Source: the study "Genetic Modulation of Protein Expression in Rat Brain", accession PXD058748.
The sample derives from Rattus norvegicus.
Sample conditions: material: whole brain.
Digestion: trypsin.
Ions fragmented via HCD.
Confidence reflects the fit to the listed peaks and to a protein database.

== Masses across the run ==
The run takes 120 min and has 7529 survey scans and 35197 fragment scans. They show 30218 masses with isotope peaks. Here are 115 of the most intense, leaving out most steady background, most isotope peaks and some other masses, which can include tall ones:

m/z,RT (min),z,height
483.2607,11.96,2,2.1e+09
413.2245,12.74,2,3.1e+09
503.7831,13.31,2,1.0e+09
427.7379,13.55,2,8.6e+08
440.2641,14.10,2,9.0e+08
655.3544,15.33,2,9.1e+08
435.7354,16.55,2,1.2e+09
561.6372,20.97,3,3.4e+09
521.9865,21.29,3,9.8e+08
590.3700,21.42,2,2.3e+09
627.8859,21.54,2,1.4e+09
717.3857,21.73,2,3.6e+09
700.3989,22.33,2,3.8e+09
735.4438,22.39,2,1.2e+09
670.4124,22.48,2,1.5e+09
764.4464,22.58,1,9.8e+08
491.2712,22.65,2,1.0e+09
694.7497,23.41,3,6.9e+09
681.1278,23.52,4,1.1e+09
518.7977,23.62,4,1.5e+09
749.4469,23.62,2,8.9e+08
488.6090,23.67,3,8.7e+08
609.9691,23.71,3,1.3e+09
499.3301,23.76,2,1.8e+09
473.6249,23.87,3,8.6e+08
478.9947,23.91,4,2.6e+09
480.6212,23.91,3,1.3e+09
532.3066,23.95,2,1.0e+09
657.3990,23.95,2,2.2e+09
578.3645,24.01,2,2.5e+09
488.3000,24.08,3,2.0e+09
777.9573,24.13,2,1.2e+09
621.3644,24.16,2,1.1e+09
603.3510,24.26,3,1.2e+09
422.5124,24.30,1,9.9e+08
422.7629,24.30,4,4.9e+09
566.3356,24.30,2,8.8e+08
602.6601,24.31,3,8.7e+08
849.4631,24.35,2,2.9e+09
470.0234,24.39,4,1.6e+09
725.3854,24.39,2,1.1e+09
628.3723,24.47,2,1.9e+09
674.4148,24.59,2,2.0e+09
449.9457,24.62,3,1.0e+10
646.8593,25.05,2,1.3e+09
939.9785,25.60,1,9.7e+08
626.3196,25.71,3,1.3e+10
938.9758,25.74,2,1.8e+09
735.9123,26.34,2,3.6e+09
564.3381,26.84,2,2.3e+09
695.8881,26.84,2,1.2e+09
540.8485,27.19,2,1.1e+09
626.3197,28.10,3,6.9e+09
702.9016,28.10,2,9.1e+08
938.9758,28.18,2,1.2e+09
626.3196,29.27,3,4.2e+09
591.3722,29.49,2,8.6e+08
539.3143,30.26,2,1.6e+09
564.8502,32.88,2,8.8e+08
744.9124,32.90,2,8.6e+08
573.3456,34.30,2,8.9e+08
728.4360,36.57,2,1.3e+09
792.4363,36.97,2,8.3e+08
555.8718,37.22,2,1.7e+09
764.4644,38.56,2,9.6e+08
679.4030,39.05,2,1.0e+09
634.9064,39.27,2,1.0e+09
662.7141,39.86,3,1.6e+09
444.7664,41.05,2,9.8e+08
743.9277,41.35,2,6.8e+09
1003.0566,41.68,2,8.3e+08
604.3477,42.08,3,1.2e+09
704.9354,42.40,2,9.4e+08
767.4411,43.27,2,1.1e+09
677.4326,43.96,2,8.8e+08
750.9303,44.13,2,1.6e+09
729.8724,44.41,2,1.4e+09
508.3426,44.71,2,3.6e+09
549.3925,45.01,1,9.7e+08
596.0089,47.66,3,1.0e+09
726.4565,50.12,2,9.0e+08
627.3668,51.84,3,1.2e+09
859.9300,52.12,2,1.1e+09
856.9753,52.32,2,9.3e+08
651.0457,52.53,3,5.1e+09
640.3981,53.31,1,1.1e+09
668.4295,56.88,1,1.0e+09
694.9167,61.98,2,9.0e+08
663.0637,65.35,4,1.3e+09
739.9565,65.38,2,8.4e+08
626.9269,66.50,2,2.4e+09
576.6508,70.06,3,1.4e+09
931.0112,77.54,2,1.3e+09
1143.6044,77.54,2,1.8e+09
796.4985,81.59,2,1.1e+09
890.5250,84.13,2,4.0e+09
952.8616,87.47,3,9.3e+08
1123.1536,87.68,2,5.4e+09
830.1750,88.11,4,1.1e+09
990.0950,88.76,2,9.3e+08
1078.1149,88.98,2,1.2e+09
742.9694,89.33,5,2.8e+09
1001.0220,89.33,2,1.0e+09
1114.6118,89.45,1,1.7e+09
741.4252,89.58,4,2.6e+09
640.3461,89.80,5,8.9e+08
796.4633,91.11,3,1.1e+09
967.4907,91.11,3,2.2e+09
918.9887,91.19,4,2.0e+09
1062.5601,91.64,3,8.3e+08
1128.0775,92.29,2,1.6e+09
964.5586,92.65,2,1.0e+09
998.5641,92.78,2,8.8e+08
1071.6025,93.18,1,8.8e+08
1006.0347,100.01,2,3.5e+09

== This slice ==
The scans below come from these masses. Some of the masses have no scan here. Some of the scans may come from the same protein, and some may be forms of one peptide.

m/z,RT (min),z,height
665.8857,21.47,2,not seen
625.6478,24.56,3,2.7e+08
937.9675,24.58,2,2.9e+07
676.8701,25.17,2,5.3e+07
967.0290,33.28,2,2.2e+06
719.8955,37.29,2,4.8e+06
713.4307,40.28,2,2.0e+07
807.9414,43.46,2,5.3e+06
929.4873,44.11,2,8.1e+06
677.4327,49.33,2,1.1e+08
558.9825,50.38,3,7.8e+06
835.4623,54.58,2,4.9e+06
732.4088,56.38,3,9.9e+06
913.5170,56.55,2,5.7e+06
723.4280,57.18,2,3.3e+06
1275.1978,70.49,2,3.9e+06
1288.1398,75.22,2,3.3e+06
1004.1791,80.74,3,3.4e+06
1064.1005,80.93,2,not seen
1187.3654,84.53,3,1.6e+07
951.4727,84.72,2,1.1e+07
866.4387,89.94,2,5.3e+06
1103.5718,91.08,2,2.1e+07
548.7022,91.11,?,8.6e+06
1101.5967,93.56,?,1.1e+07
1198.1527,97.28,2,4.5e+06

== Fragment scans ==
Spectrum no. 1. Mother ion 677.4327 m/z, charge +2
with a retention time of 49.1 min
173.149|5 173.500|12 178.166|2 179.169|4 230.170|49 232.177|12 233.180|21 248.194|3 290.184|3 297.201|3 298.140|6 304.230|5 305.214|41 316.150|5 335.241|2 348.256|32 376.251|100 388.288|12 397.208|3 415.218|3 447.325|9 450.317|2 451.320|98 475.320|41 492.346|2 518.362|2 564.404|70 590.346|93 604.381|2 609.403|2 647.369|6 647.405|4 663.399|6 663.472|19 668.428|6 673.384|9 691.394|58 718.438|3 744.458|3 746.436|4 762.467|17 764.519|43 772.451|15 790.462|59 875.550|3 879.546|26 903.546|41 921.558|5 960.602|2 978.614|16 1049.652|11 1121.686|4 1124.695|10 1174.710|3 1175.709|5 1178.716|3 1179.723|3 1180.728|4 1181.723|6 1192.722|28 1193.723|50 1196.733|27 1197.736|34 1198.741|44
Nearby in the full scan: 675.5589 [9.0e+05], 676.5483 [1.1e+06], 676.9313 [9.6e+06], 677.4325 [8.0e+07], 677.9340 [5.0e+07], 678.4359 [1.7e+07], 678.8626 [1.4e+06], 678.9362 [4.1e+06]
Top hit: (tmtpro)-AVDTVLK(tmtpro) (confident, 99%)
Protein: Glycerophosphocholine cholinephosphodiesterase ENPP6 (Enpp6, B0BND0)
Assigned peaks: 451.320 -> y1; 564.404 -> y2; 663.472 -> y3; 764.519 -> y4; 879.546 -> y5; 978.614 -> y6; 376.251 -> b1; 475.320 -> b2; 590.346 -> b3; 691.394 -> b4; 790.462 -> b5; 903.546 -> b6; 960.602 -> y6-H2O; 673.384 -> b4-H2O; 772.451 -> b5-H2O; 348.256 -> a1; 447.325 -> a2; 663.399 -> a4; 762.467 -> a5; 875.550 -> a6; 668.428 -> parent-H2O(2+); 298.140 -> internal VDT-H2O; 316.150 -> internal VDT; 415.218 -> internal VDTV; 305.214 -> intact tag

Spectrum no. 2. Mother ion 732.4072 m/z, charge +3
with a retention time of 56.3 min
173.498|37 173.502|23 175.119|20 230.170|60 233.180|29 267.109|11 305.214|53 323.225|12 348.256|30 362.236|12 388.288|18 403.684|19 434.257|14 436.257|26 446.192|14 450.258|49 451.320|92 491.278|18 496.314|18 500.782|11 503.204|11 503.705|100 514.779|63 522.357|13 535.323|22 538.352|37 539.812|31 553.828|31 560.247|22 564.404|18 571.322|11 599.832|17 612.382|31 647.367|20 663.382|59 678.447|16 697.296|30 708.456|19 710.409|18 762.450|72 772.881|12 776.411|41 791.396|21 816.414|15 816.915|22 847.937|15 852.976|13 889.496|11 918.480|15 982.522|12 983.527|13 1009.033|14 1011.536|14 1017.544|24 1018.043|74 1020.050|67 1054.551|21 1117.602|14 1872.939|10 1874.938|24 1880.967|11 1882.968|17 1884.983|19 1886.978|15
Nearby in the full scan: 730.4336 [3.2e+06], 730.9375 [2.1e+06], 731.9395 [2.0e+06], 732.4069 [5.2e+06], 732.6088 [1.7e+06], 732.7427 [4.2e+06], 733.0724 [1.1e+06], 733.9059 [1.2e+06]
Top hit: (tmtpro)-GEGVEILDRDENIK(tmtpro) (confident, 99%)
Protein: PPFIA binding protein 1 (Ppfibp1, A0A8I6ATF2)
Assigned peaks: 451.320 -> y1; 564.404 -> y2; 678.447 -> y3; 539.812 -> y6(2+); 710.409 -> y9(2+); 852.976 -> y12(2+); 362.236 -> b1; 491.278 -> b2; 647.367 -> b4; 776.411 -> b5; 889.496 -> b6; 1117.602 -> b8; 816.414 -> b12(2+); 305.214 -> intact tag; 816.915 -> b12(2+) iso1
Likely interfering peptide: (tmtpro)-MVQVHELGC(cam)EGISK(tmtpro)/3 at m/z 732.40, with 535.323 -> b2; 538.352 -> y2; 663.382 -> b3; 708.456 -> y4; 762.450 -> b4; 1054.551 -> y7

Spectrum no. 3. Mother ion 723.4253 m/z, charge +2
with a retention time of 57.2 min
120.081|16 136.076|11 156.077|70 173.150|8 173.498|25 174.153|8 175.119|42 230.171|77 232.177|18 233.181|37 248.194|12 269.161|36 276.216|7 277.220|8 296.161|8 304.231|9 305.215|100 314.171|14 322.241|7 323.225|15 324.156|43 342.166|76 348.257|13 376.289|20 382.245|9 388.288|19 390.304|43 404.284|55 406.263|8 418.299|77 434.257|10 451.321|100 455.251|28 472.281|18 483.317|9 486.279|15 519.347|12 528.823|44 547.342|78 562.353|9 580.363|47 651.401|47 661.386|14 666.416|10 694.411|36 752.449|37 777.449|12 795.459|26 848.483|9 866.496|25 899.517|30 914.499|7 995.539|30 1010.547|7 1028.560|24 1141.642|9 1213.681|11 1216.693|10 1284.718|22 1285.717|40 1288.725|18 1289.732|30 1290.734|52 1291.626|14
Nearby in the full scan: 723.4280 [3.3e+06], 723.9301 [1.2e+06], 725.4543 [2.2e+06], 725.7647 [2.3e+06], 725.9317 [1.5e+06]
Top hit: (tmtpro)-LEFTAEK(tmtpro) (confident, 99%)
Protein: Nuclear pore complex protein Nup50 (Nup50, O08587)
Assigned peaks: 451.321 -> y1; 580.363 -> y2; 651.401 -> y3; 752.449 -> y4; 899.517 -> y5; 1028.560 -> y6; 418.299 -> b1; 547.342 -> b2; 694.411 -> b3; 795.459 -> b4; 866.496 -> b5; 995.539 -> b6; 562.353 -> y2-H2O; 1010.547 -> y6-H2O; 777.449 -> b4-H2O; 848.483 -> b5-H2O; 390.304 -> a1; 519.347 -> a2; 666.416 -> a3; 120.081 -> imm. F; 305.215 -> intact tag

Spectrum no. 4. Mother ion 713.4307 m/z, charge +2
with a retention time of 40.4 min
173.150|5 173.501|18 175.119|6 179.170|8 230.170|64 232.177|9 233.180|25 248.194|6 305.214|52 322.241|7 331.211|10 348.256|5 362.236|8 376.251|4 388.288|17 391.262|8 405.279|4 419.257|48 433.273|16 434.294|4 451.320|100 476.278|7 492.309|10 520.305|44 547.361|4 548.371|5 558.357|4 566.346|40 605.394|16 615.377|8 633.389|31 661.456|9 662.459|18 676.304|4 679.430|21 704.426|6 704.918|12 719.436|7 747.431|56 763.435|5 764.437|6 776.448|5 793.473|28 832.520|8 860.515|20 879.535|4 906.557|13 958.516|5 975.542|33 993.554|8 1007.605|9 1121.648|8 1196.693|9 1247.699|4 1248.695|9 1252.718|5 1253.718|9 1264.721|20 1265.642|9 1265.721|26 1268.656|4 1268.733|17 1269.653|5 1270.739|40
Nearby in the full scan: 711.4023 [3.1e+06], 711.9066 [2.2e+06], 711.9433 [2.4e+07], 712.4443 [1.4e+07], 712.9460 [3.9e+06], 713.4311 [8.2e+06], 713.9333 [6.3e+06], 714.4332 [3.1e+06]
Top hit: (tmtpro)-NTLNIDK(tmtpro) (confident, 99%)
Protein: Nucleoporin p58/p45 (Nup58, P70581)
Assigned peaks: 451.320 -> y1; 566.346 -> y2; 679.430 -> y3; 793.473 -> y4; 906.557 -> y5; 1007.605 -> y6; 419.257 -> b1; 520.305 -> b2; 633.389 -> b3; 747.431 -> b4; 860.515 -> b5; 975.542 -> b6; 434.294 -> y1-NH3; 776.448 -> y4-NH3; 615.377 -> b3-H2O; 958.516 -> b6-NH3; 391.262 -> a1; 492.309 -> a2; 605.394 -> a3; 719.436 -> a4; 832.520 -> a5; 704.426 -> parent-H2O(2+); 704.918 -> parent-NH3(2+); 305.214 -> intact tag

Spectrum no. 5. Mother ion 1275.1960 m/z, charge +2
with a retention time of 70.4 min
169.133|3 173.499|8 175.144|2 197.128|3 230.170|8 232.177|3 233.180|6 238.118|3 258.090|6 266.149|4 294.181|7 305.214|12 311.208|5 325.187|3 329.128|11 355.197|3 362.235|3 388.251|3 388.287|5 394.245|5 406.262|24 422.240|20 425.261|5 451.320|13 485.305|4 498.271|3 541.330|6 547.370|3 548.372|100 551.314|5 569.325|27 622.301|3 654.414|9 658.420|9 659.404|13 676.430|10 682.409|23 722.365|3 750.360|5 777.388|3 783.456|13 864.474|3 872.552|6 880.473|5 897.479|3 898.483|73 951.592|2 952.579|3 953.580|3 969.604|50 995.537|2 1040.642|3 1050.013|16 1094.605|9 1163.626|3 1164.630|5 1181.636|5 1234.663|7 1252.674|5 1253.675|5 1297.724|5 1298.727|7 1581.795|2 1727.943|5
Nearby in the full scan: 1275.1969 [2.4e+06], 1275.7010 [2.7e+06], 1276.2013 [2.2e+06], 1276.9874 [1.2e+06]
Top hit: (tmtpro)-TYITDPVSAPC(cam)APPVQPK(tmtpro) (confident, 99%)
Protein: Lipoma-preferred partner homolog (Lpp, Q5XI07)
Assigned peaks: 451.320 -> y1; 548.372 -> y2; 676.430 -> y3; 872.552 -> y5; 969.604 -> y6; 1040.642 -> y7; 1297.724 -> y9; 406.262 -> b1; 569.325 -> b2; 682.409 -> b3; 783.456 -> b4; 898.483 -> b5; 995.537 -> b6; 1094.605 -> b7; 1181.636 -> b8; 1252.674 -> b9; 658.420 -> y3-H2O; 659.404 -> y3-NH3; 952.579 -> y6-NH3; 551.314 -> b2-H2O; 880.473 -> b5-H2O; 1163.626 -> b8-H2O; 1234.663 -> b9-H2O; 541.330 -> a2; 654.414 -> a3; 169.133 -> internal PV-CO; 197.128 -> internal PV; 258.090 -> internal PC(cam); 266.149 -> internal APP; 294.181 -> internal PPV; 325.187 -> internal PVQ; 329.128 -> internal APC(cam); 355.197 -> internal PVSA; 422.240 -> internal PPVQ; 622.301 -> internal PC(cam)APPV; 305.214 -> intact tag; 953.580 -> y6-NH3 iso1; 1253.675 -> b9 iso1; 1298.727 -> y9 iso1

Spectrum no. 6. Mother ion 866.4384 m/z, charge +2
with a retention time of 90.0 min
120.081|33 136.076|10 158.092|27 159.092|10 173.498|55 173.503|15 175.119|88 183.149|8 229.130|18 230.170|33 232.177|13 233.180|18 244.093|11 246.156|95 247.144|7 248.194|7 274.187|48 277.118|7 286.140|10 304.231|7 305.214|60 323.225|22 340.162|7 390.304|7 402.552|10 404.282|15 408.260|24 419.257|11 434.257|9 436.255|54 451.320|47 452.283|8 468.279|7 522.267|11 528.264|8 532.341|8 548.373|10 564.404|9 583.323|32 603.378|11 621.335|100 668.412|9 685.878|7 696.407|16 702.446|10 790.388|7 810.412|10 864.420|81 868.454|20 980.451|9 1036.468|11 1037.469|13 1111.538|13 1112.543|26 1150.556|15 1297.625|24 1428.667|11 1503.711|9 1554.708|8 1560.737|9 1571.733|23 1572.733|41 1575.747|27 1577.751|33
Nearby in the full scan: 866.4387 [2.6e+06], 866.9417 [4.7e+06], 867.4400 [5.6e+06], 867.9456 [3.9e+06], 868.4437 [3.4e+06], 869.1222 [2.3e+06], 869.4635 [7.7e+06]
Top hit: (tmtpro)-MFLGDAGDVFEAR (confident, 99%)
Protein: Nucleoporin p58/p45 (Nup58, P70581)
Assigned peaks: 175.119 -> y1; 246.156 -> y2; 522.267 -> y4; 621.335 -> y5; 864.420 -> y8; 1036.468 -> y10; 436.255 -> b1; 583.323 -> b2; 696.407 -> b3; 868.454 -> b5; 1111.538 -> b8; 158.092 -> y1-NH3; 229.130 -> y2-NH3; 408.260 -> a1; 668.412 -> a3; 244.093 -> internal GDA; 247.144 -> internal VF; 277.118 -> internal FE; 286.140 -> internal LGD; 120.081 -> imm. F; 305.214 -> intact tag; 1037.469 -> y10 iso1

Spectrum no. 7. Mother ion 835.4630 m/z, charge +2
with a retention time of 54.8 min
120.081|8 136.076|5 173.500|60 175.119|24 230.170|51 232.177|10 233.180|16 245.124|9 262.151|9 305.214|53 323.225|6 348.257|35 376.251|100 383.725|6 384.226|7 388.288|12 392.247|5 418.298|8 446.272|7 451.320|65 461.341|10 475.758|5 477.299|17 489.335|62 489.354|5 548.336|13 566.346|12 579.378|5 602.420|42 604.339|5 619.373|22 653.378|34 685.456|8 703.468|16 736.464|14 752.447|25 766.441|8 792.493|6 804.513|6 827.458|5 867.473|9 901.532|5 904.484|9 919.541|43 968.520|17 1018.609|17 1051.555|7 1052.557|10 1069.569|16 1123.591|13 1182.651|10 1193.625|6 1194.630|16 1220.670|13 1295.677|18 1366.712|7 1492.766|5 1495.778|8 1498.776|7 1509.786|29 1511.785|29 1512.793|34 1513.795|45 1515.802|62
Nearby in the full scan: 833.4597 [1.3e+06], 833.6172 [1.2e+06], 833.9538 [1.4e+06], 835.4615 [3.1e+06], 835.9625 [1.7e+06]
Top hit: (tmtpro)-ATAAFSNVGTAISR (confident, 99%)
Protein: TPD52 like 1 (Tpd52l1, A0A8I6G8U7)
Assigned peaks: 175.119 -> y1; 262.151 -> y2; 446.272 -> y4; 604.339 -> y6; 904.484 -> y9; 1051.555 -> y10; 1193.625 -> y12; 376.251 -> b1; 477.299 -> b2; 548.336 -> b3; 619.373 -> b4; 766.441 -> b5; 245.124 -> y2-NH3; 348.257 -> a1; 120.081 -> imm. F; 305.214 -> intact tag

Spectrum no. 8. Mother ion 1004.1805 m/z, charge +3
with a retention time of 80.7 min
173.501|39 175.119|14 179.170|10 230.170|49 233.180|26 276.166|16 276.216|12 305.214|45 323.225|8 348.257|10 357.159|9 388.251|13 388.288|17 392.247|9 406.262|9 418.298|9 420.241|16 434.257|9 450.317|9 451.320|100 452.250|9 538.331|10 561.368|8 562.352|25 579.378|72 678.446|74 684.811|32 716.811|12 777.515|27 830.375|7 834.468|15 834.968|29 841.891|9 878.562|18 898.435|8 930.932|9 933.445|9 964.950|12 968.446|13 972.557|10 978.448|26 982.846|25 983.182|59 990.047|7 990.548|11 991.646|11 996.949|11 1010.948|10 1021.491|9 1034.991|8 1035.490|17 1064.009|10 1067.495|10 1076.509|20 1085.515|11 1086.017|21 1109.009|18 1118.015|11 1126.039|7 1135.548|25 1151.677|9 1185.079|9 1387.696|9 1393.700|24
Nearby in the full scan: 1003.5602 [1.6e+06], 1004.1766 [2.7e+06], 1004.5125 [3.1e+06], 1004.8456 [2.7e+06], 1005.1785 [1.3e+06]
Top hit: (tmtpro)-M(ox)GFC(cam)TDREDINSLC(cam)LTVVQK(tmtpro) (confident, 99%)
Protein: Hydroxymethylglutaryl-CoA synthase, cytoplasmic (Hmgcs1, P17425)
Assigned peaks: 451.320 -> y1; 579.378 -> y2; 678.446 -> y3; 777.515 -> y4; 878.562 -> y5; 991.646 -> y6; 1151.677 -> y7; 990.047 -> y14(2+); 452.250 -> b1; 716.811 -> b9(2+); 830.375 -> b11(2+); 561.368 -> y2-H2O; 562.352 -> y2-NH3; 968.446 -> b6-CH4SO; 1109.009 -> b16-NH3(2+); 982.846 -> parent-CH4SO(3+); 305.214 -> intact tag; 983.182 -> parent-CH4SO(3+) iso1; 990.548 -> y14(2+) iso1

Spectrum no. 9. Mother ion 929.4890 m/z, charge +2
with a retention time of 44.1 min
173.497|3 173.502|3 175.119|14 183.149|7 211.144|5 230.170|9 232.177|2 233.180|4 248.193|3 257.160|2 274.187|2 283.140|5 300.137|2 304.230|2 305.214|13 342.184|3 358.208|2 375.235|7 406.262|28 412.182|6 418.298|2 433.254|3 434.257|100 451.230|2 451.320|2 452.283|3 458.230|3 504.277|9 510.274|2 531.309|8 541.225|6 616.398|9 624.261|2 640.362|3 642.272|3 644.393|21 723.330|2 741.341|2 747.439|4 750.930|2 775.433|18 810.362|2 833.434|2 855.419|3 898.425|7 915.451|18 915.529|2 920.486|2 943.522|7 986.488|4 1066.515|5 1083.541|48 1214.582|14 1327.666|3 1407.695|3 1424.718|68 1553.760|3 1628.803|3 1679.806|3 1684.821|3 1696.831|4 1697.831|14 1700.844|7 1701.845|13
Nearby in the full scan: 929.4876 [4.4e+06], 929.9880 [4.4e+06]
Top hit: (tmtpro)-EPIMPAPGQEETVR (confident, 99%)
Protein: Lipoma-preferred partner homolog (Lpp, Q5XI07)
Assigned peaks: 175.119 -> y1; 274.187 -> y2; 375.235 -> y3; 504.277 -> y4; 915.451 -> y8; 458.230 -> y8(2+); 986.488 -> y9; 1083.541 -> y10; 1214.582 -> y11; 1327.666 -> y12; 1424.718 -> y13; 434.257 -> b1; 531.309 -> b2; 644.393 -> b3; 775.433 -> b4; 943.522 -> b6; 257.160 -> y2-NH3; 358.208 -> y3-NH3; 898.425 -> y8-NH3; 1066.515 -> y10-NH3; 1407.695 -> y13-NH3; 406.262 -> a1; 616.398 -> a3; 747.439 -> a4; 915.529 -> a6; 920.486 -> parent-H2O(2+); 183.149 -> internal PI-CO; 211.144 -> internal PI; 283.140 -> internal PGQ; 300.137 -> internal MPA; 342.184 -> internal PIM; 412.182 -> internal PGQE; 451.230 -> internal PAPGQ; 510.274 -> internal PIMPA; 541.225 -> internal PGQEE; 642.272 -> internal PGQEET; 305.214 -> intact tag

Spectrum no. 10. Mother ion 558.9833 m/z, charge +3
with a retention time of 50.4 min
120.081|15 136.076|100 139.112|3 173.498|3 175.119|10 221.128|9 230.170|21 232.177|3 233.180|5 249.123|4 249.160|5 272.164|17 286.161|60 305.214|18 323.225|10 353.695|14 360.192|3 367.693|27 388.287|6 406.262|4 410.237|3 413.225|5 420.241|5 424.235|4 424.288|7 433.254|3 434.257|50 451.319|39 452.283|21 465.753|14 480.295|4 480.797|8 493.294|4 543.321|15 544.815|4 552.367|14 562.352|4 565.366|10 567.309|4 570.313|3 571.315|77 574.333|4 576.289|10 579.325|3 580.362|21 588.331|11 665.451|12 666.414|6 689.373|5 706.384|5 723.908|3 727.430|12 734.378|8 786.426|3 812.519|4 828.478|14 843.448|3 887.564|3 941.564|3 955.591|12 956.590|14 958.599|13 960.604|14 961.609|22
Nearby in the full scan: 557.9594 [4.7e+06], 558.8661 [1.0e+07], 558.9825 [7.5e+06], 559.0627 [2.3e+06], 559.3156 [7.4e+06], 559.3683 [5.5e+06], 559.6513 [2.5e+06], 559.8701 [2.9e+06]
Top hit: (tmtpro)-EHYLTFEK(tmtpro) (confident, 99%)
Protein: Pleckstrin and Sec7 domain containing 2 (Psd2, A0ABK0L6K1)
Assigned peaks: 451.319 -> y1; 580.362 -> y2; 727.430 -> y3; 828.478 -> y4; 941.564 -> y5; 434.257 -> b1; 571.315 -> b2; 286.161 -> b2(2+); 734.378 -> b3; 367.693 -> b3(2+); 424.235 -> b4(2+); 562.352 -> y2-H2O; 465.753 -> b5-H2O(2+); 406.262 -> a1; 543.321 -> a2; 706.384 -> a3; 221.128 -> internal TF-CO; 249.123 -> internal TF; 120.081 -> imm. F; 136.076 -> imm. Y; 305.214 -> intact tag

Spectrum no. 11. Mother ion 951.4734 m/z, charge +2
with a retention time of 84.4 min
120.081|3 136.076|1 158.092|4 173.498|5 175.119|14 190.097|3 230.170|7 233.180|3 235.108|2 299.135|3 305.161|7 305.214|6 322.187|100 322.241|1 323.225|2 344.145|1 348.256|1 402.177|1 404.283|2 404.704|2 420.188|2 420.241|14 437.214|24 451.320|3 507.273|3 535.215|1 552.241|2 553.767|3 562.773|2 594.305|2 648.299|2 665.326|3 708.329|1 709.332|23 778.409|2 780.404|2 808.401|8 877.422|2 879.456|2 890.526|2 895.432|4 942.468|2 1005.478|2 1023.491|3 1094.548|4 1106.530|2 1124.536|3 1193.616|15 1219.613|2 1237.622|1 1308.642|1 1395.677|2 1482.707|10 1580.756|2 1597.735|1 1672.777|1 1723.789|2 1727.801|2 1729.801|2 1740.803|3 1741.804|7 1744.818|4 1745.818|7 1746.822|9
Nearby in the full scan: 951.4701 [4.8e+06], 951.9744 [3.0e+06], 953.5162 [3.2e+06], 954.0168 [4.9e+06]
Top hit: (tmtpro)-DSSDVSQTLLDDFR (confident, 99%)
Protein: WD repeat and FYVE domain-containing protein 3 (Wdfy3, A0A8I6A7K7)
Assigned peaks: 175.119 -> y1; 322.187 -> y2; 437.214 -> y3; 552.241 -> y4; 665.326 -> y5; 778.409 -> y6; 879.456 -> y7; 1094.548 -> y9; 1193.616 -> y10; 1308.642 -> y11; 1395.677 -> y12; 1482.707 -> y13; 420.241 -> b1; 507.273 -> b2; 594.305 -> b3; 709.332 -> b4; 808.401 -> b5; 895.432 -> b6; 1023.491 -> b7; 1124.536 -> b8; 1237.622 -> b9; 1580.756 -> b12; 158.092 -> y1-NH3; 305.161 -> y2-NH3; 420.188 -> y3-NH3; 535.215 -> y4-NH3; 648.299 -> y5-NH3; 877.422 -> b6-H2O; 1005.478 -> b7-H2O; 1106.530 -> b8-H2O; 1219.613 -> b9-H2O; 780.404 -> a5; 942.468 -> parent-H2O(2+); 344.145 -> internal LDD; 120.081 -> imm. F; 305.214 -> intact tag

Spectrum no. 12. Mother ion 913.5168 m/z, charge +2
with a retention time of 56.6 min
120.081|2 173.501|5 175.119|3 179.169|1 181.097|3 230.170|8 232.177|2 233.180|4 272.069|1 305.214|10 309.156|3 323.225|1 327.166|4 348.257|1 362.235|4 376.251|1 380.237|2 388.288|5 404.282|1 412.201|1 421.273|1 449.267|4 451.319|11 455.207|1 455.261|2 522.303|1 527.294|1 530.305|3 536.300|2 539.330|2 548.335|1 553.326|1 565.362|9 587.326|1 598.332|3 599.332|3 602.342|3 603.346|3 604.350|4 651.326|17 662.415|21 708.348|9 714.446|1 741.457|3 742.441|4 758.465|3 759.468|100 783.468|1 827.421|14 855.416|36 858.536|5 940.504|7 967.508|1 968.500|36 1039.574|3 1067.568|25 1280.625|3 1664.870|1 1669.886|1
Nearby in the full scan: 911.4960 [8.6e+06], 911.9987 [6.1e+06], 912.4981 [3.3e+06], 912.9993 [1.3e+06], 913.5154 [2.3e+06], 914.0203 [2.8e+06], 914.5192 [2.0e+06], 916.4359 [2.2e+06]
Top hit: (tmtpro)-GSSDGFIVPPNK(tmtpro) (confident, 99%)
Protein: Adhesion G protein-coupled receptor L3 (Adgrl3, Q9Z173)
Assigned peaks: 451.319 -> y1; 565.362 -> y2; 662.415 -> y3; 759.468 -> y4; 858.536 -> y5; 362.235 -> b1; 449.267 -> b2; 536.300 -> b3; 651.326 -> b4; 708.348 -> b5; 855.416 -> b6; 968.500 -> b7; 1067.568 -> b8; 548.335 -> y2-NH3; 741.457 -> y4-H2O; 742.441 -> y4-NH3; 421.273 -> a2; 827.421 -> a6; 940.504 -> a7; 1039.574 -> a8; 309.156 -> internal PPN; 120.081 -> imm. F; 305.214 -> intact tag

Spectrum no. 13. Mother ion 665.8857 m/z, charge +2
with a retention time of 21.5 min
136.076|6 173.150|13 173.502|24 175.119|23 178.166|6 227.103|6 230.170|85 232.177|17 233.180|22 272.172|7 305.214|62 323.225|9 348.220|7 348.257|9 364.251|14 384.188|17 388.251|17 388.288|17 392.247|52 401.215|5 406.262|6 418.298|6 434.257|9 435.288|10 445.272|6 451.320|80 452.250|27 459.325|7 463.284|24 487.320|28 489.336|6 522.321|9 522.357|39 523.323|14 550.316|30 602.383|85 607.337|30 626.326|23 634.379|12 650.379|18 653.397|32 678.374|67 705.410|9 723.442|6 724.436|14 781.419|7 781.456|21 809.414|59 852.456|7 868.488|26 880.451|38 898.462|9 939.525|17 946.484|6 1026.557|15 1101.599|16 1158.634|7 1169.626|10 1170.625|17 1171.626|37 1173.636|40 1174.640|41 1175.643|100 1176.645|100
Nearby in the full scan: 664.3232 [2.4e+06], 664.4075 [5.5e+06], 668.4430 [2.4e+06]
Top hit: (tmtpro)-SNTAMAK(tmtpro) (likely, 65%)
Protein: Large ribosomal subunit protein uL29 (LOC134478854, A0ABK0LGS3), if the peptide is right
Assigned peaks: 451.320 -> y1; 522.357 -> y2; 653.397 -> y3; 724.436 -> y4; 939.525 -> y6; 392.247 -> b1; 607.337 -> b3; 678.374 -> b4; 809.414 -> b5; 880.451 -> b6; 364.251 -> a1; 650.379 -> a4; 781.419 -> a5; 852.456 -> a6; 305.214 -> intact tag

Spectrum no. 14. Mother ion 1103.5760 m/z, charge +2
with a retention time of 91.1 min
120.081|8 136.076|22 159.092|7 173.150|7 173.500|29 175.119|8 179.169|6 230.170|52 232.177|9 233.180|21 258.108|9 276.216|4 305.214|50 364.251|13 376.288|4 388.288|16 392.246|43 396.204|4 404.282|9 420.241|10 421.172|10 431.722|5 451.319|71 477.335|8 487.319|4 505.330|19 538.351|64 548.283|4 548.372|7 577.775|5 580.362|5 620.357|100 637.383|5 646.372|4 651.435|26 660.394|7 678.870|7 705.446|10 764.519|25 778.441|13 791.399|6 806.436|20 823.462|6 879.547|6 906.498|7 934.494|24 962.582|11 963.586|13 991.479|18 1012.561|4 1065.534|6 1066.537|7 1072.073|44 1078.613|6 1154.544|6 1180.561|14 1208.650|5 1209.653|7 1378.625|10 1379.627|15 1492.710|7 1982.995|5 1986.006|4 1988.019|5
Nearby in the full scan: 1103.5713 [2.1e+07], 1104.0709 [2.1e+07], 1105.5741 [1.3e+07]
Top hit: (tmtpro)-SLDWQMDM(ox)DLLSK(tmtpro) (confident, 99%)
Protein: 26S proteasome non-ATPase regulatory subunit 6 (Psmd6, Q6PCT9)
Assigned peaks: 451.319 -> y1; 538.351 -> y2; 651.435 -> y3; 764.519 -> y4; 879.547 -> y5; 392.246 -> b1; 505.330 -> b2; 620.357 -> b3; 806.436 -> b4; 934.494 -> b5; 1065.534 -> b6; 1180.561 -> b7; 962.582 -> y6-CH4SO; 1208.650 -> y8-CH4SO; 487.319 -> b2-H2O; 1378.625 -> b9-CH4SO; 364.251 -> a1; 477.335 -> a2; 778.441 -> a4; 906.498 -> a5; 159.092 -> imm. W; 305.214 -> intact tag; 963.586 -> y6-CH4SO iso1; 1066.537 -> b6 iso1; 1209.653 -> y8-CH4SO iso1; 1379.627 -> b9-CH4SO iso1

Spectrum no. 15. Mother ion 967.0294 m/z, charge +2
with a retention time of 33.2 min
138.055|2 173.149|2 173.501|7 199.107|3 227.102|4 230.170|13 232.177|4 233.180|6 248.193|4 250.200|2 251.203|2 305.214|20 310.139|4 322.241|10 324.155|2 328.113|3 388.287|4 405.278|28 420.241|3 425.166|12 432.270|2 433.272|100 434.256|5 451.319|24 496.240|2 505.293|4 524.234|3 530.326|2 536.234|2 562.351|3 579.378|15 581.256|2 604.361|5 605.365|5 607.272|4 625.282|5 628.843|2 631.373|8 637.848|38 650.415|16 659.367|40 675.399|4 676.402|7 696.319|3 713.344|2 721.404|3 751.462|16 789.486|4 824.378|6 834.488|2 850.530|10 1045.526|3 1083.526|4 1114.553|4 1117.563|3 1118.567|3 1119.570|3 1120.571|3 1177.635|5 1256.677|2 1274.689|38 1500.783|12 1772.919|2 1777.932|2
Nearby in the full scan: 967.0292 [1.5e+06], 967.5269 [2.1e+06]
Top hit: (tmtpro)-QPEPPDDVTAQK(tmtpro) (confident, 99%)
Protein: WD repeat and FYVE domain-containing protein 3 (Wdfy3, A0A8I6A7K7)
Assigned peaks: 451.319 -> y1; 579.378 -> y2; 650.415 -> y3; 751.462 -> y4; 850.530 -> y5; 1177.635 -> y8; 1274.689 -> y9; 637.848 -> y9(2+); 1500.783 -> y11; 433.272 -> b1; 530.326 -> b2; 659.367 -> b3; 1083.526 -> b7; 562.351 -> y2-NH3; 1256.677 -> y9-H2O; 628.843 -> y9-H2O(2+); 405.278 -> a1; 631.373 -> a3; 199.107 -> internal PE-CO; 227.102 -> internal PE; 310.139 -> internal PPD; 324.155 -> internal PEP; 328.113 -> internal PDD; 425.166 -> internal PPDD; 524.234 -> internal PPDDV; 536.234 -> internal PEPPD; 625.282 -> internal PPDDVT; 305.214 -> intact tag

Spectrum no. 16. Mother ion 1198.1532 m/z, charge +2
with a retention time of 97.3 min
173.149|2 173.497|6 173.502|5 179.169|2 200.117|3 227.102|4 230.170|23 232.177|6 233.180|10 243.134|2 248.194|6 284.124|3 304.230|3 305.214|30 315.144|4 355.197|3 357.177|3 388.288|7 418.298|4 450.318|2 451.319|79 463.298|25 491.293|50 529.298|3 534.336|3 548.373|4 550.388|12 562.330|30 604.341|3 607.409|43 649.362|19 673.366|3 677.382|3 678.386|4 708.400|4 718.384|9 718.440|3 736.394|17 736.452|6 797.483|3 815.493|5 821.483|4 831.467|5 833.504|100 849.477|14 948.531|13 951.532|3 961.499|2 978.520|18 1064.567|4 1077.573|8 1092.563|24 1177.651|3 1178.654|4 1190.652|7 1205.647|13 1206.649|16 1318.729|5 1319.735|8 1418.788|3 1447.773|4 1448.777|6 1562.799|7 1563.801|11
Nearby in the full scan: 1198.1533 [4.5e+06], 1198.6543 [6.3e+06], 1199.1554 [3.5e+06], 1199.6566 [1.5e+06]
Top hit: (tmtpro)-WASSLENLLEDPEGVK(tmtpro) (confident, 99%)
Protein: Regulator of G-protein signaling 10 (Rgs10, P49806)
Assigned peaks: 451.319 -> y1; 550.388 -> y2; 607.409 -> y3; 736.452 -> y4; 833.504 -> y5; 948.531 -> y6; 1077.573 -> y7; 1190.652 -> y8; 491.293 -> b1; 562.330 -> b2; 649.362 -> b3; 736.394 -> b4; 849.477 -> b5; 978.520 -> b6; 1092.563 -> b7; 1205.647 -> b8; 1318.729 -> b9; 1447.773 -> b10; 1562.799 -> b11; 718.440 -> y4-H2O; 815.493 -> y5-H2O; 718.384 -> b4-H2O; 831.467 -> b5-H2O; 463.298 -> a1; 534.336 -> a2; 708.400 -> a4; 821.483 -> a5; 1064.567 -> a7; 1177.651 -> a8; 227.102 -> internal PE; 243.134 -> internal LE; 284.124 -> internal PEG; 357.177 -> internal LEN; 305.214 -> intact tag; 1178.654 -> a8 iso1; 1206.649 -> b8 iso1; 1319.735 -> b9 iso1; 1448.777 -> b10 iso1; 1563.801 -> b11 iso1

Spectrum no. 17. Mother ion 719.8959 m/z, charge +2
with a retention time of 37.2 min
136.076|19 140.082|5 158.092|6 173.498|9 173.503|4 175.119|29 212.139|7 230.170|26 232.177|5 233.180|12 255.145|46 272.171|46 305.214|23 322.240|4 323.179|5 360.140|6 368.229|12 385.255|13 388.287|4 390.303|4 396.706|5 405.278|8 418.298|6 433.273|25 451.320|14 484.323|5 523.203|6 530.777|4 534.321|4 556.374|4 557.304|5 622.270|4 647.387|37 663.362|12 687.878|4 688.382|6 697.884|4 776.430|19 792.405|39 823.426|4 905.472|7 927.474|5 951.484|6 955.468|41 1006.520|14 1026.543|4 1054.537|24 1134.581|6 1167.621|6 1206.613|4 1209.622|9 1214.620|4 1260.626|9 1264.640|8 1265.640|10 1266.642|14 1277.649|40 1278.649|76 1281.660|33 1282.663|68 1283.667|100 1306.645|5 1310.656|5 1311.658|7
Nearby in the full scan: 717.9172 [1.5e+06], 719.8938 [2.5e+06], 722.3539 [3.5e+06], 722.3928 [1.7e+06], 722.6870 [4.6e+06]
Top hit: (tmtpro)-QTEEYVLPR (confident, 99%)
Protein: Glutamine-dependent NAD(+) synthetase (Nadsyn1, Q812E8)
Assigned peaks: 175.119 -> y1; 272.171 -> y2; 385.255 -> y3; 484.323 -> y4; 647.387 -> y5; 776.430 -> y6; 905.472 -> y7; 1006.520 -> y8; 433.273 -> b1; 534.321 -> b2; 663.362 -> b3; 792.405 -> b4; 955.468 -> b5; 1054.537 -> b6; 1167.621 -> b7; 158.092 -> y1-NH3; 255.145 -> y2-NH3; 368.229 -> y3-NH3; 405.278 -> a1; 927.474 -> a5; 1026.543 -> a6; 360.140 -> internal TEE; 523.203 -> internal TEEY; 136.076 -> imm. Y; 305.214 -> intact tag

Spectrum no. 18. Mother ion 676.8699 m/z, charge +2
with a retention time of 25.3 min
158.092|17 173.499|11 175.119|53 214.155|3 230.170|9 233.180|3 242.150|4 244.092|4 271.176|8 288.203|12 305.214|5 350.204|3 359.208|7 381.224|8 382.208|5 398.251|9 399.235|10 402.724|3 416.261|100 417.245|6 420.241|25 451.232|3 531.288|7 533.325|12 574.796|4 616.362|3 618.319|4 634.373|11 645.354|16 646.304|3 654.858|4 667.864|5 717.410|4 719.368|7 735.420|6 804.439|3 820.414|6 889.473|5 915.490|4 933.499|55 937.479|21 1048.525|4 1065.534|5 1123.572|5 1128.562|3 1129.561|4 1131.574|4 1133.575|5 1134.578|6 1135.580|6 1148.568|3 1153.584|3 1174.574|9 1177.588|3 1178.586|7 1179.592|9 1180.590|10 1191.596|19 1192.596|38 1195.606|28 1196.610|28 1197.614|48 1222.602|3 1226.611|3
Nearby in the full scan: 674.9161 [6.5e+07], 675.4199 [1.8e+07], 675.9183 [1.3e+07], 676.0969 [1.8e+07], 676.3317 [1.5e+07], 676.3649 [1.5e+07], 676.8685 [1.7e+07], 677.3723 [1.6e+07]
Top hit: (tmtpro)-DLTTSDQLR (confident, 99%)
Protein: Adhesion G protein-coupled receptor L3 (Adgrl3, Q9Z173)
Assigned peaks: 175.119 -> y1; 288.203 -> y2; 416.261 -> y3; 531.288 -> y4; 618.319 -> y5; 719.368 -> y6; 820.414 -> y7; 933.499 -> y8; 420.241 -> b1; 533.325 -> b2; 634.373 -> b3; 735.420 -> b4; 937.479 -> b6; 1065.534 -> b7; 158.092 -> y1-NH3; 271.176 -> y2-NH3; 398.251 -> y3-H2O; 399.235 -> y3-NH3; 915.490 -> y8-H2O; 616.362 -> b3-H2O; 717.410 -> b4-H2O; 804.439 -> b5-H2O; 667.864 -> parent-H2O(2+); 214.155 -> internal QL-CO; 242.150 -> internal QL; 244.092 -> internal DQ; 305.214 -> intact tag

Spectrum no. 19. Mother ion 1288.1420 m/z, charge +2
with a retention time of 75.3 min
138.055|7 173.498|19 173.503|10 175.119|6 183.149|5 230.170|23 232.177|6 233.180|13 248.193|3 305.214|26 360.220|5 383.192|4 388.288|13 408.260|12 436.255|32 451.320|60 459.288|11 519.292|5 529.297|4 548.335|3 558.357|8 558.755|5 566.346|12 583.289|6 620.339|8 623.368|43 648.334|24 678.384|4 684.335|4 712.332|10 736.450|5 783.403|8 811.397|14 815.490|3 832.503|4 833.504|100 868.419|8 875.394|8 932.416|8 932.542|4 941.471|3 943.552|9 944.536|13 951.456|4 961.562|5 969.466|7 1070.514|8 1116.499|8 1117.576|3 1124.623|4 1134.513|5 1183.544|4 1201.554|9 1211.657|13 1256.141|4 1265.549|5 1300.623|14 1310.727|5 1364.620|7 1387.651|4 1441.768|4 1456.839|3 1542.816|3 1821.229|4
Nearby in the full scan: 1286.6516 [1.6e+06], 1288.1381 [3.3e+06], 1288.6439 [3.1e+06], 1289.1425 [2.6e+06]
Top hit: (tmtpro)-MM(ox)EYGTTMVSYQPLGDK(tmtpro) (confident, 98%)
Protein: Glutamate decarboxylase 2 (Gad2, Q05683)
Assigned peaks: 451.320 -> y1; 566.346 -> y2; 623.368 -> y3; 736.450 -> y4; 833.504 -> y5; 961.562 -> y6; 1124.623 -> y7; 1211.657 -> y8; 1310.727 -> y9; 1441.768 -> y10; 1542.816 -> y11; 1070.514 -> y16(2+); 436.255 -> b1; 583.289 -> b2; 712.332 -> b3; 875.394 -> b4; 932.416 -> b5; 1134.513 -> b7; 1265.549 -> b8; 1364.620 -> b9; 548.335 -> y2-H2O; 815.490 -> y5-H2O; 943.552 -> y6-H2O; 944.536 -> y6-NH3; 519.292 -> b2-CH4SO; 648.334 -> b3-CH4SO; 811.397 -> b4-CH4SO; 868.419 -> b5-CH4SO; 969.466 -> b6-CH4SO; 1116.499 -> b7-H2O; 1201.554 -> b8-CH4SO; 1300.623 -> b9-CH4SO; 1387.651 -> b10-CH4SO; 408.260 -> a1; 684.335 -> a3; 1256.141 -> parent-CH4SO(2+); 383.192 -> internal PLGD; 305.214 -> intact tag

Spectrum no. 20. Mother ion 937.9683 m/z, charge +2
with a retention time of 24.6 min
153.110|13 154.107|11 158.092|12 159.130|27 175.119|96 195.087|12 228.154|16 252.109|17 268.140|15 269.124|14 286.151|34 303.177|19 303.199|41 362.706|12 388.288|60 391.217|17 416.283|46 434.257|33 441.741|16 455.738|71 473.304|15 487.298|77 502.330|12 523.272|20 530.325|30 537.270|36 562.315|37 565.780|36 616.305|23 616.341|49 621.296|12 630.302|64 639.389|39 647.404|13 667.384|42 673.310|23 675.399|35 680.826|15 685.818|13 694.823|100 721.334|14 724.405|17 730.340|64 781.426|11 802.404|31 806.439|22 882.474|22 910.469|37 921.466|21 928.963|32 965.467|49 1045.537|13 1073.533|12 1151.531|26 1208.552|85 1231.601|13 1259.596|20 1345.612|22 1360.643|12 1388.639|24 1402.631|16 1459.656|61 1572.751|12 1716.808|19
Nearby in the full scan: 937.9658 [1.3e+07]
Top hit: (tmtpro)-APGHGASVDDSPFGTR (probable, 90%)
Protein: PPFIA binding protein 1 (Ppfibp1, A0A8I6ATF2)
Assigned peaks: 175.119 -> y1; 1151.531 -> y11; 1208.552 -> y12; 1345.612 -> y13; 673.310 -> y13(2+); 1402.631 -> y14; 473.304 -> b2; 530.325 -> b3; 667.384 -> b4; 724.405 -> b5; 882.474 -> b7; 158.092 -> y1-NH3; 502.330 -> a3; 639.389 -> a4; 928.963 -> parent-H2O(2+); 252.109 -> internal GHG

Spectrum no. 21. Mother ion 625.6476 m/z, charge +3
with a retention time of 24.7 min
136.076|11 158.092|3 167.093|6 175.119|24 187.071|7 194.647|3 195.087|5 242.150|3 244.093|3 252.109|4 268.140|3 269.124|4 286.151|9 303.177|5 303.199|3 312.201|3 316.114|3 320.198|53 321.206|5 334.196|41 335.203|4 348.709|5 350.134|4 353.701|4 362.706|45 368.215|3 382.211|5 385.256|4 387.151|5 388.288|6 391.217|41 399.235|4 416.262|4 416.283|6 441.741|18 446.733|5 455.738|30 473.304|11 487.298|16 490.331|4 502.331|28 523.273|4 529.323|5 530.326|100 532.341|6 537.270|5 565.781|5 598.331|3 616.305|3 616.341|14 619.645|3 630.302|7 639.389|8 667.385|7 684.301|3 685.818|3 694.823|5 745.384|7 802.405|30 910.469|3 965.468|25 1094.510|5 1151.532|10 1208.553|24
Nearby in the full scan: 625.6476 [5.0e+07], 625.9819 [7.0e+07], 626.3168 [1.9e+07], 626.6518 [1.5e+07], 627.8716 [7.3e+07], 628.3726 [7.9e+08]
The same neutral mass as scan 20, in a different charge state and at about the same time. Recurring here: scan 20's b2, b3, b4, y1, y11 and y12.
Top hit: (tmtpro)-APGHGASVDDSPFGTR (probable, 90%)
Protein: PPFIA binding protein 1 (Ppfibp1, A0A8I6ATF2)
Assigned peaks: 175.119 -> y1; 1151.532 -> y11; 1208.553 -> y12; 473.304 -> b2; 530.326 -> b3; 667.385 -> b4; 334.196 -> b4(2+); 362.706 -> b5(2+); 441.741 -> b7(2+); 158.092 -> y1-NH3; 353.701 -> b5-H2O(2+); 502.331 -> a3; 639.389 -> a4; 619.645 -> parent-H2O(3+); 167.093 -> internal GH-CO; 195.087 -> internal GH; 252.109 -> internal GHG
Likely interfering peptide: (tmtpro)-IGGHGGEYGEEALQR/3 at m/z 626.32, with 303.177 -> y2; 416.262 -> y3; 487.298 -> y4; 532.341 -> b3; 616.341 -> y5; 745.384 -> y6; 802.405 -> y7; 965.468 -> y8; 1094.510 -> y9

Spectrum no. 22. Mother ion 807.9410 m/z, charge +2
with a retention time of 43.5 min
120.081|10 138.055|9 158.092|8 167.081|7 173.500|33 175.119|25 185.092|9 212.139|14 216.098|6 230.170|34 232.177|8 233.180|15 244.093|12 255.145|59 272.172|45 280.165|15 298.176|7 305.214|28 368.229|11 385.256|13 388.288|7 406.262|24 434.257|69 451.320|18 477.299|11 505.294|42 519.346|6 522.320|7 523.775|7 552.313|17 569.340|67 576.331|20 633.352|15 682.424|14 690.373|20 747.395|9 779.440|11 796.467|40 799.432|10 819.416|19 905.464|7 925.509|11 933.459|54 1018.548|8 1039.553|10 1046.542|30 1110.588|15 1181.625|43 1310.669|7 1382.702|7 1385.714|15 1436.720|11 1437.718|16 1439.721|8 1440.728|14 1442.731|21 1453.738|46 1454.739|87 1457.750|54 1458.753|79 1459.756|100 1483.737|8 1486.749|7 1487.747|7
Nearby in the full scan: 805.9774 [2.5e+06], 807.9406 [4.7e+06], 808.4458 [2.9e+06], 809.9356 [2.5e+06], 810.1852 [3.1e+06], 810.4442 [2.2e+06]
Top hit: (tmtpro)-EAANENIPSLPR (confident, 99%)
Protein: Phospholipase D2 (Pld2, P70498)
Assigned peaks: 175.119 -> y1; 272.172 -> y2; 385.256 -> y3; 569.340 -> y5; 682.424 -> y6; 796.467 -> y7; 925.509 -> y8; 1039.553 -> y9; 1110.588 -> y10; 1181.625 -> y11; 434.257 -> b1; 505.294 -> b2; 576.331 -> b3; 690.373 -> b4; 819.416 -> b5; 933.459 -> b6; 1046.542 -> b7; 158.092 -> y1-NH3; 255.145 -> y2-NH3; 368.229 -> y3-NH3; 552.313 -> y5-NH3; 779.440 -> y7-NH3; 406.262 -> a1; 477.299 -> a2; 905.464 -> a6; 1018.548 -> a7; 799.432 -> parent-NH3(2+); 167.081 -> internal PS-H2O; 185.092 -> internal PS; 216.098 -> internal NE-CO; 244.093 -> internal NE; 280.165 -> internal IPS-H2O; 298.176 -> internal IPS; 305.214 -> intact tag

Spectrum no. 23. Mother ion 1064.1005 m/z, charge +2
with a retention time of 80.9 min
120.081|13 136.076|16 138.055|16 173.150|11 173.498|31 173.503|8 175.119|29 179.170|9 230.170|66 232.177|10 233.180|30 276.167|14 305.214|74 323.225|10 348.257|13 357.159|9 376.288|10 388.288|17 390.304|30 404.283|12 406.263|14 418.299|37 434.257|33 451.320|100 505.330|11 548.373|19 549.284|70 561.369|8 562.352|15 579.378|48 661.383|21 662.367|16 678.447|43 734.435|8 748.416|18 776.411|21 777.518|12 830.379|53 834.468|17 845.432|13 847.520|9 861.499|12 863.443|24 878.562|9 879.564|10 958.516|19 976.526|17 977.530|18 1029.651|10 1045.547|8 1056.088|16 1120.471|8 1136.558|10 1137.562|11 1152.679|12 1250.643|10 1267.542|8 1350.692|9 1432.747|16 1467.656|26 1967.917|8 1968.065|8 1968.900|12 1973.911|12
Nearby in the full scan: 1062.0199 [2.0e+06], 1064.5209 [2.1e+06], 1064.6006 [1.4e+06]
Relative to scan 8, this peptide measures about 883.33 Da lighter. Shared peaks include scan 8's y1, y2, y3, y4 and y5.
Top hit: (tmtpro)-EDINSLC(cam)LTVVQK(tmtpro) (confident, 99%)
Protein: Hydroxymethylglutaryl-CoA synthase, cytoplasmic (Hmgcs1, P17425)
Assigned peaks: 451.320 -> y1; 579.378 -> y2; 678.447 -> y3; 777.518 -> y4; 878.562 -> y5; 434.257 -> b1; 549.284 -> b2; 662.367 -> b3; 776.411 -> b4; 863.443 -> b5; 976.526 -> b6; 1136.558 -> b7; 1350.692 -> b9; 561.369 -> y2-H2O; 562.352 -> y2-NH3; 845.432 -> b5-H2O; 958.516 -> b6-H2O; 406.263 -> a1; 748.416 -> a4; 305.214 -> intact tag; 879.564 -> y5 iso1; 977.530 -> b6 iso1; 1137.562 -> b7 iso1

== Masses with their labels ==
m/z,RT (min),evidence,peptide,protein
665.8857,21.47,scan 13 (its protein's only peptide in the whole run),(tmtpro)-SNTAMAK(tmtpro) (uncertain),"Large ribosomal subunit protein uL29 (A0ABK0LGS3), if the peptide is right (rests on one peptide)"
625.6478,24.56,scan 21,(tmtpro)-APGHGASVDDSPFGTR,Ppfibp1
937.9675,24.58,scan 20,(tmtpro)-APGHGASVDDSPFGTR,Ppfibp1
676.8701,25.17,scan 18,(tmtpro)-DLTTSDQLR,Adgrl3
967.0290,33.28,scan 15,(tmtpro)-QPEPPDDVTAQK(tmtpro),Wdfy3
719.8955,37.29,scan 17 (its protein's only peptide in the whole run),(tmtpro)-QTEEYVLPR,Nadsyn1 (rests on one peptide)
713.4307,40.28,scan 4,(tmtpro)-NTLNIDK(tmtpro),Nup58
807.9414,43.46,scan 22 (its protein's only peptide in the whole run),(tmtpro)-EAANENIPSLPR,Pld2 (rests on one peptide)
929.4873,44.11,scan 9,(tmtpro)-EPIMPAPGQEETVR,Lpp
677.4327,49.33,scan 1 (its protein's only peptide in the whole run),(tmtpro)-AVDTVLK(tmtpro),Enpp6 (rests on one peptide)
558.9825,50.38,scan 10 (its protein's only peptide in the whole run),(tmtpro)-EHYLTFEK(tmtpro),Psd2 (rests on one peptide)
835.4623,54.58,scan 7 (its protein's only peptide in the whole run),(tmtpro)-ATAAFSNVGTAISR,Tpd52l1 (rests on one peptide)
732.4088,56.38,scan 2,(tmtpro)-GEGVEILDRDENIK(tmtpro),Ppfibp1
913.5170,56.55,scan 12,(tmtpro)-GSSDGFIVPPNK(tmtpro),Adgrl3
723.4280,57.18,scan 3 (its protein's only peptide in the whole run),(tmtpro)-LEFTAEK(tmtpro),Nup50 (rests on one peptide)
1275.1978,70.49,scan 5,(tmtpro)-TYITDPVSAPC(cam)APPVQPK(tmtpro),Lpp
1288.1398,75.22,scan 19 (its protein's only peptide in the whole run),(tmtpro)-MM(ox)EYGTTMVSYQPLGDK(tmtpro),Gad2 (rests on one peptide)
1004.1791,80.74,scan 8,(tmtpro)-M(ox)GFC(cam)TDREDINSLC(cam)LTVVQK(tmtpro),Hmgcs1
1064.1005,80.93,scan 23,(tmtpro)-EDINSLC(cam)LTVVQK(tmtpro),Hmgcs1
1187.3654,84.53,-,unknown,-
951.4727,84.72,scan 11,(tmtpro)-DSSDVSQTLLDDFR,Wdfy3
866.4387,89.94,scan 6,(tmtpro)-MFLGDAGDVFEAR,Nup58
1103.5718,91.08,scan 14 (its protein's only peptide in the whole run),(tmtpro)-SLDWQMDM(ox)DLLSK(tmtpro),Psmd6 (rests on one peptide)
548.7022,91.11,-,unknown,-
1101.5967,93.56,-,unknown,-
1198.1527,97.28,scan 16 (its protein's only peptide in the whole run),(tmtpro)-WASSLENLLEDPEGVK(tmtpro),Rgs10 (rests on one peptide)

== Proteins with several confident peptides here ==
- Scans 2, 20 and 21: 2 peptides of PPFIA binding protein 1 (Ppfibp1, A0A8I6ATF2). These scans cover residues 293-306 and 506-521 of its 1022 residues.
- Scans 4 and 6: 2 peptides of Nucleoporin p58/p45 (Nup58, P70581). These scans cover residues 290-296 and 409-421 of its 585 residues.
- Scans 5 and 9: 2 peptides of Lipoma-preferred partner homolog (Lpp, Q5XI07). These scans cover residues 351-368 and 561-574 of its 632 residues.
- Scans 8 and 23: 2 peptides of Hydroxymethylglutaryl-CoA synthase, cytoplasmic (Hmgcs1, P17425). These scans cover residues 56-75 of its 520 residues.
- Scans 11 and 15: 2 peptides of WD repeat and FYVE domain-containing protein 3 (Wdfy3, A0A8I6A7K7). These scans cover residues 292-305 and 2414-2425 of its 3525 residues.
- Scans 12 and 18: 2 peptides of Adhesion G protein-coupled receptor L3 (Adgrl3, Q9Z173). These scans cover residues 723-731 and 1520-1531 of its 1550 residues.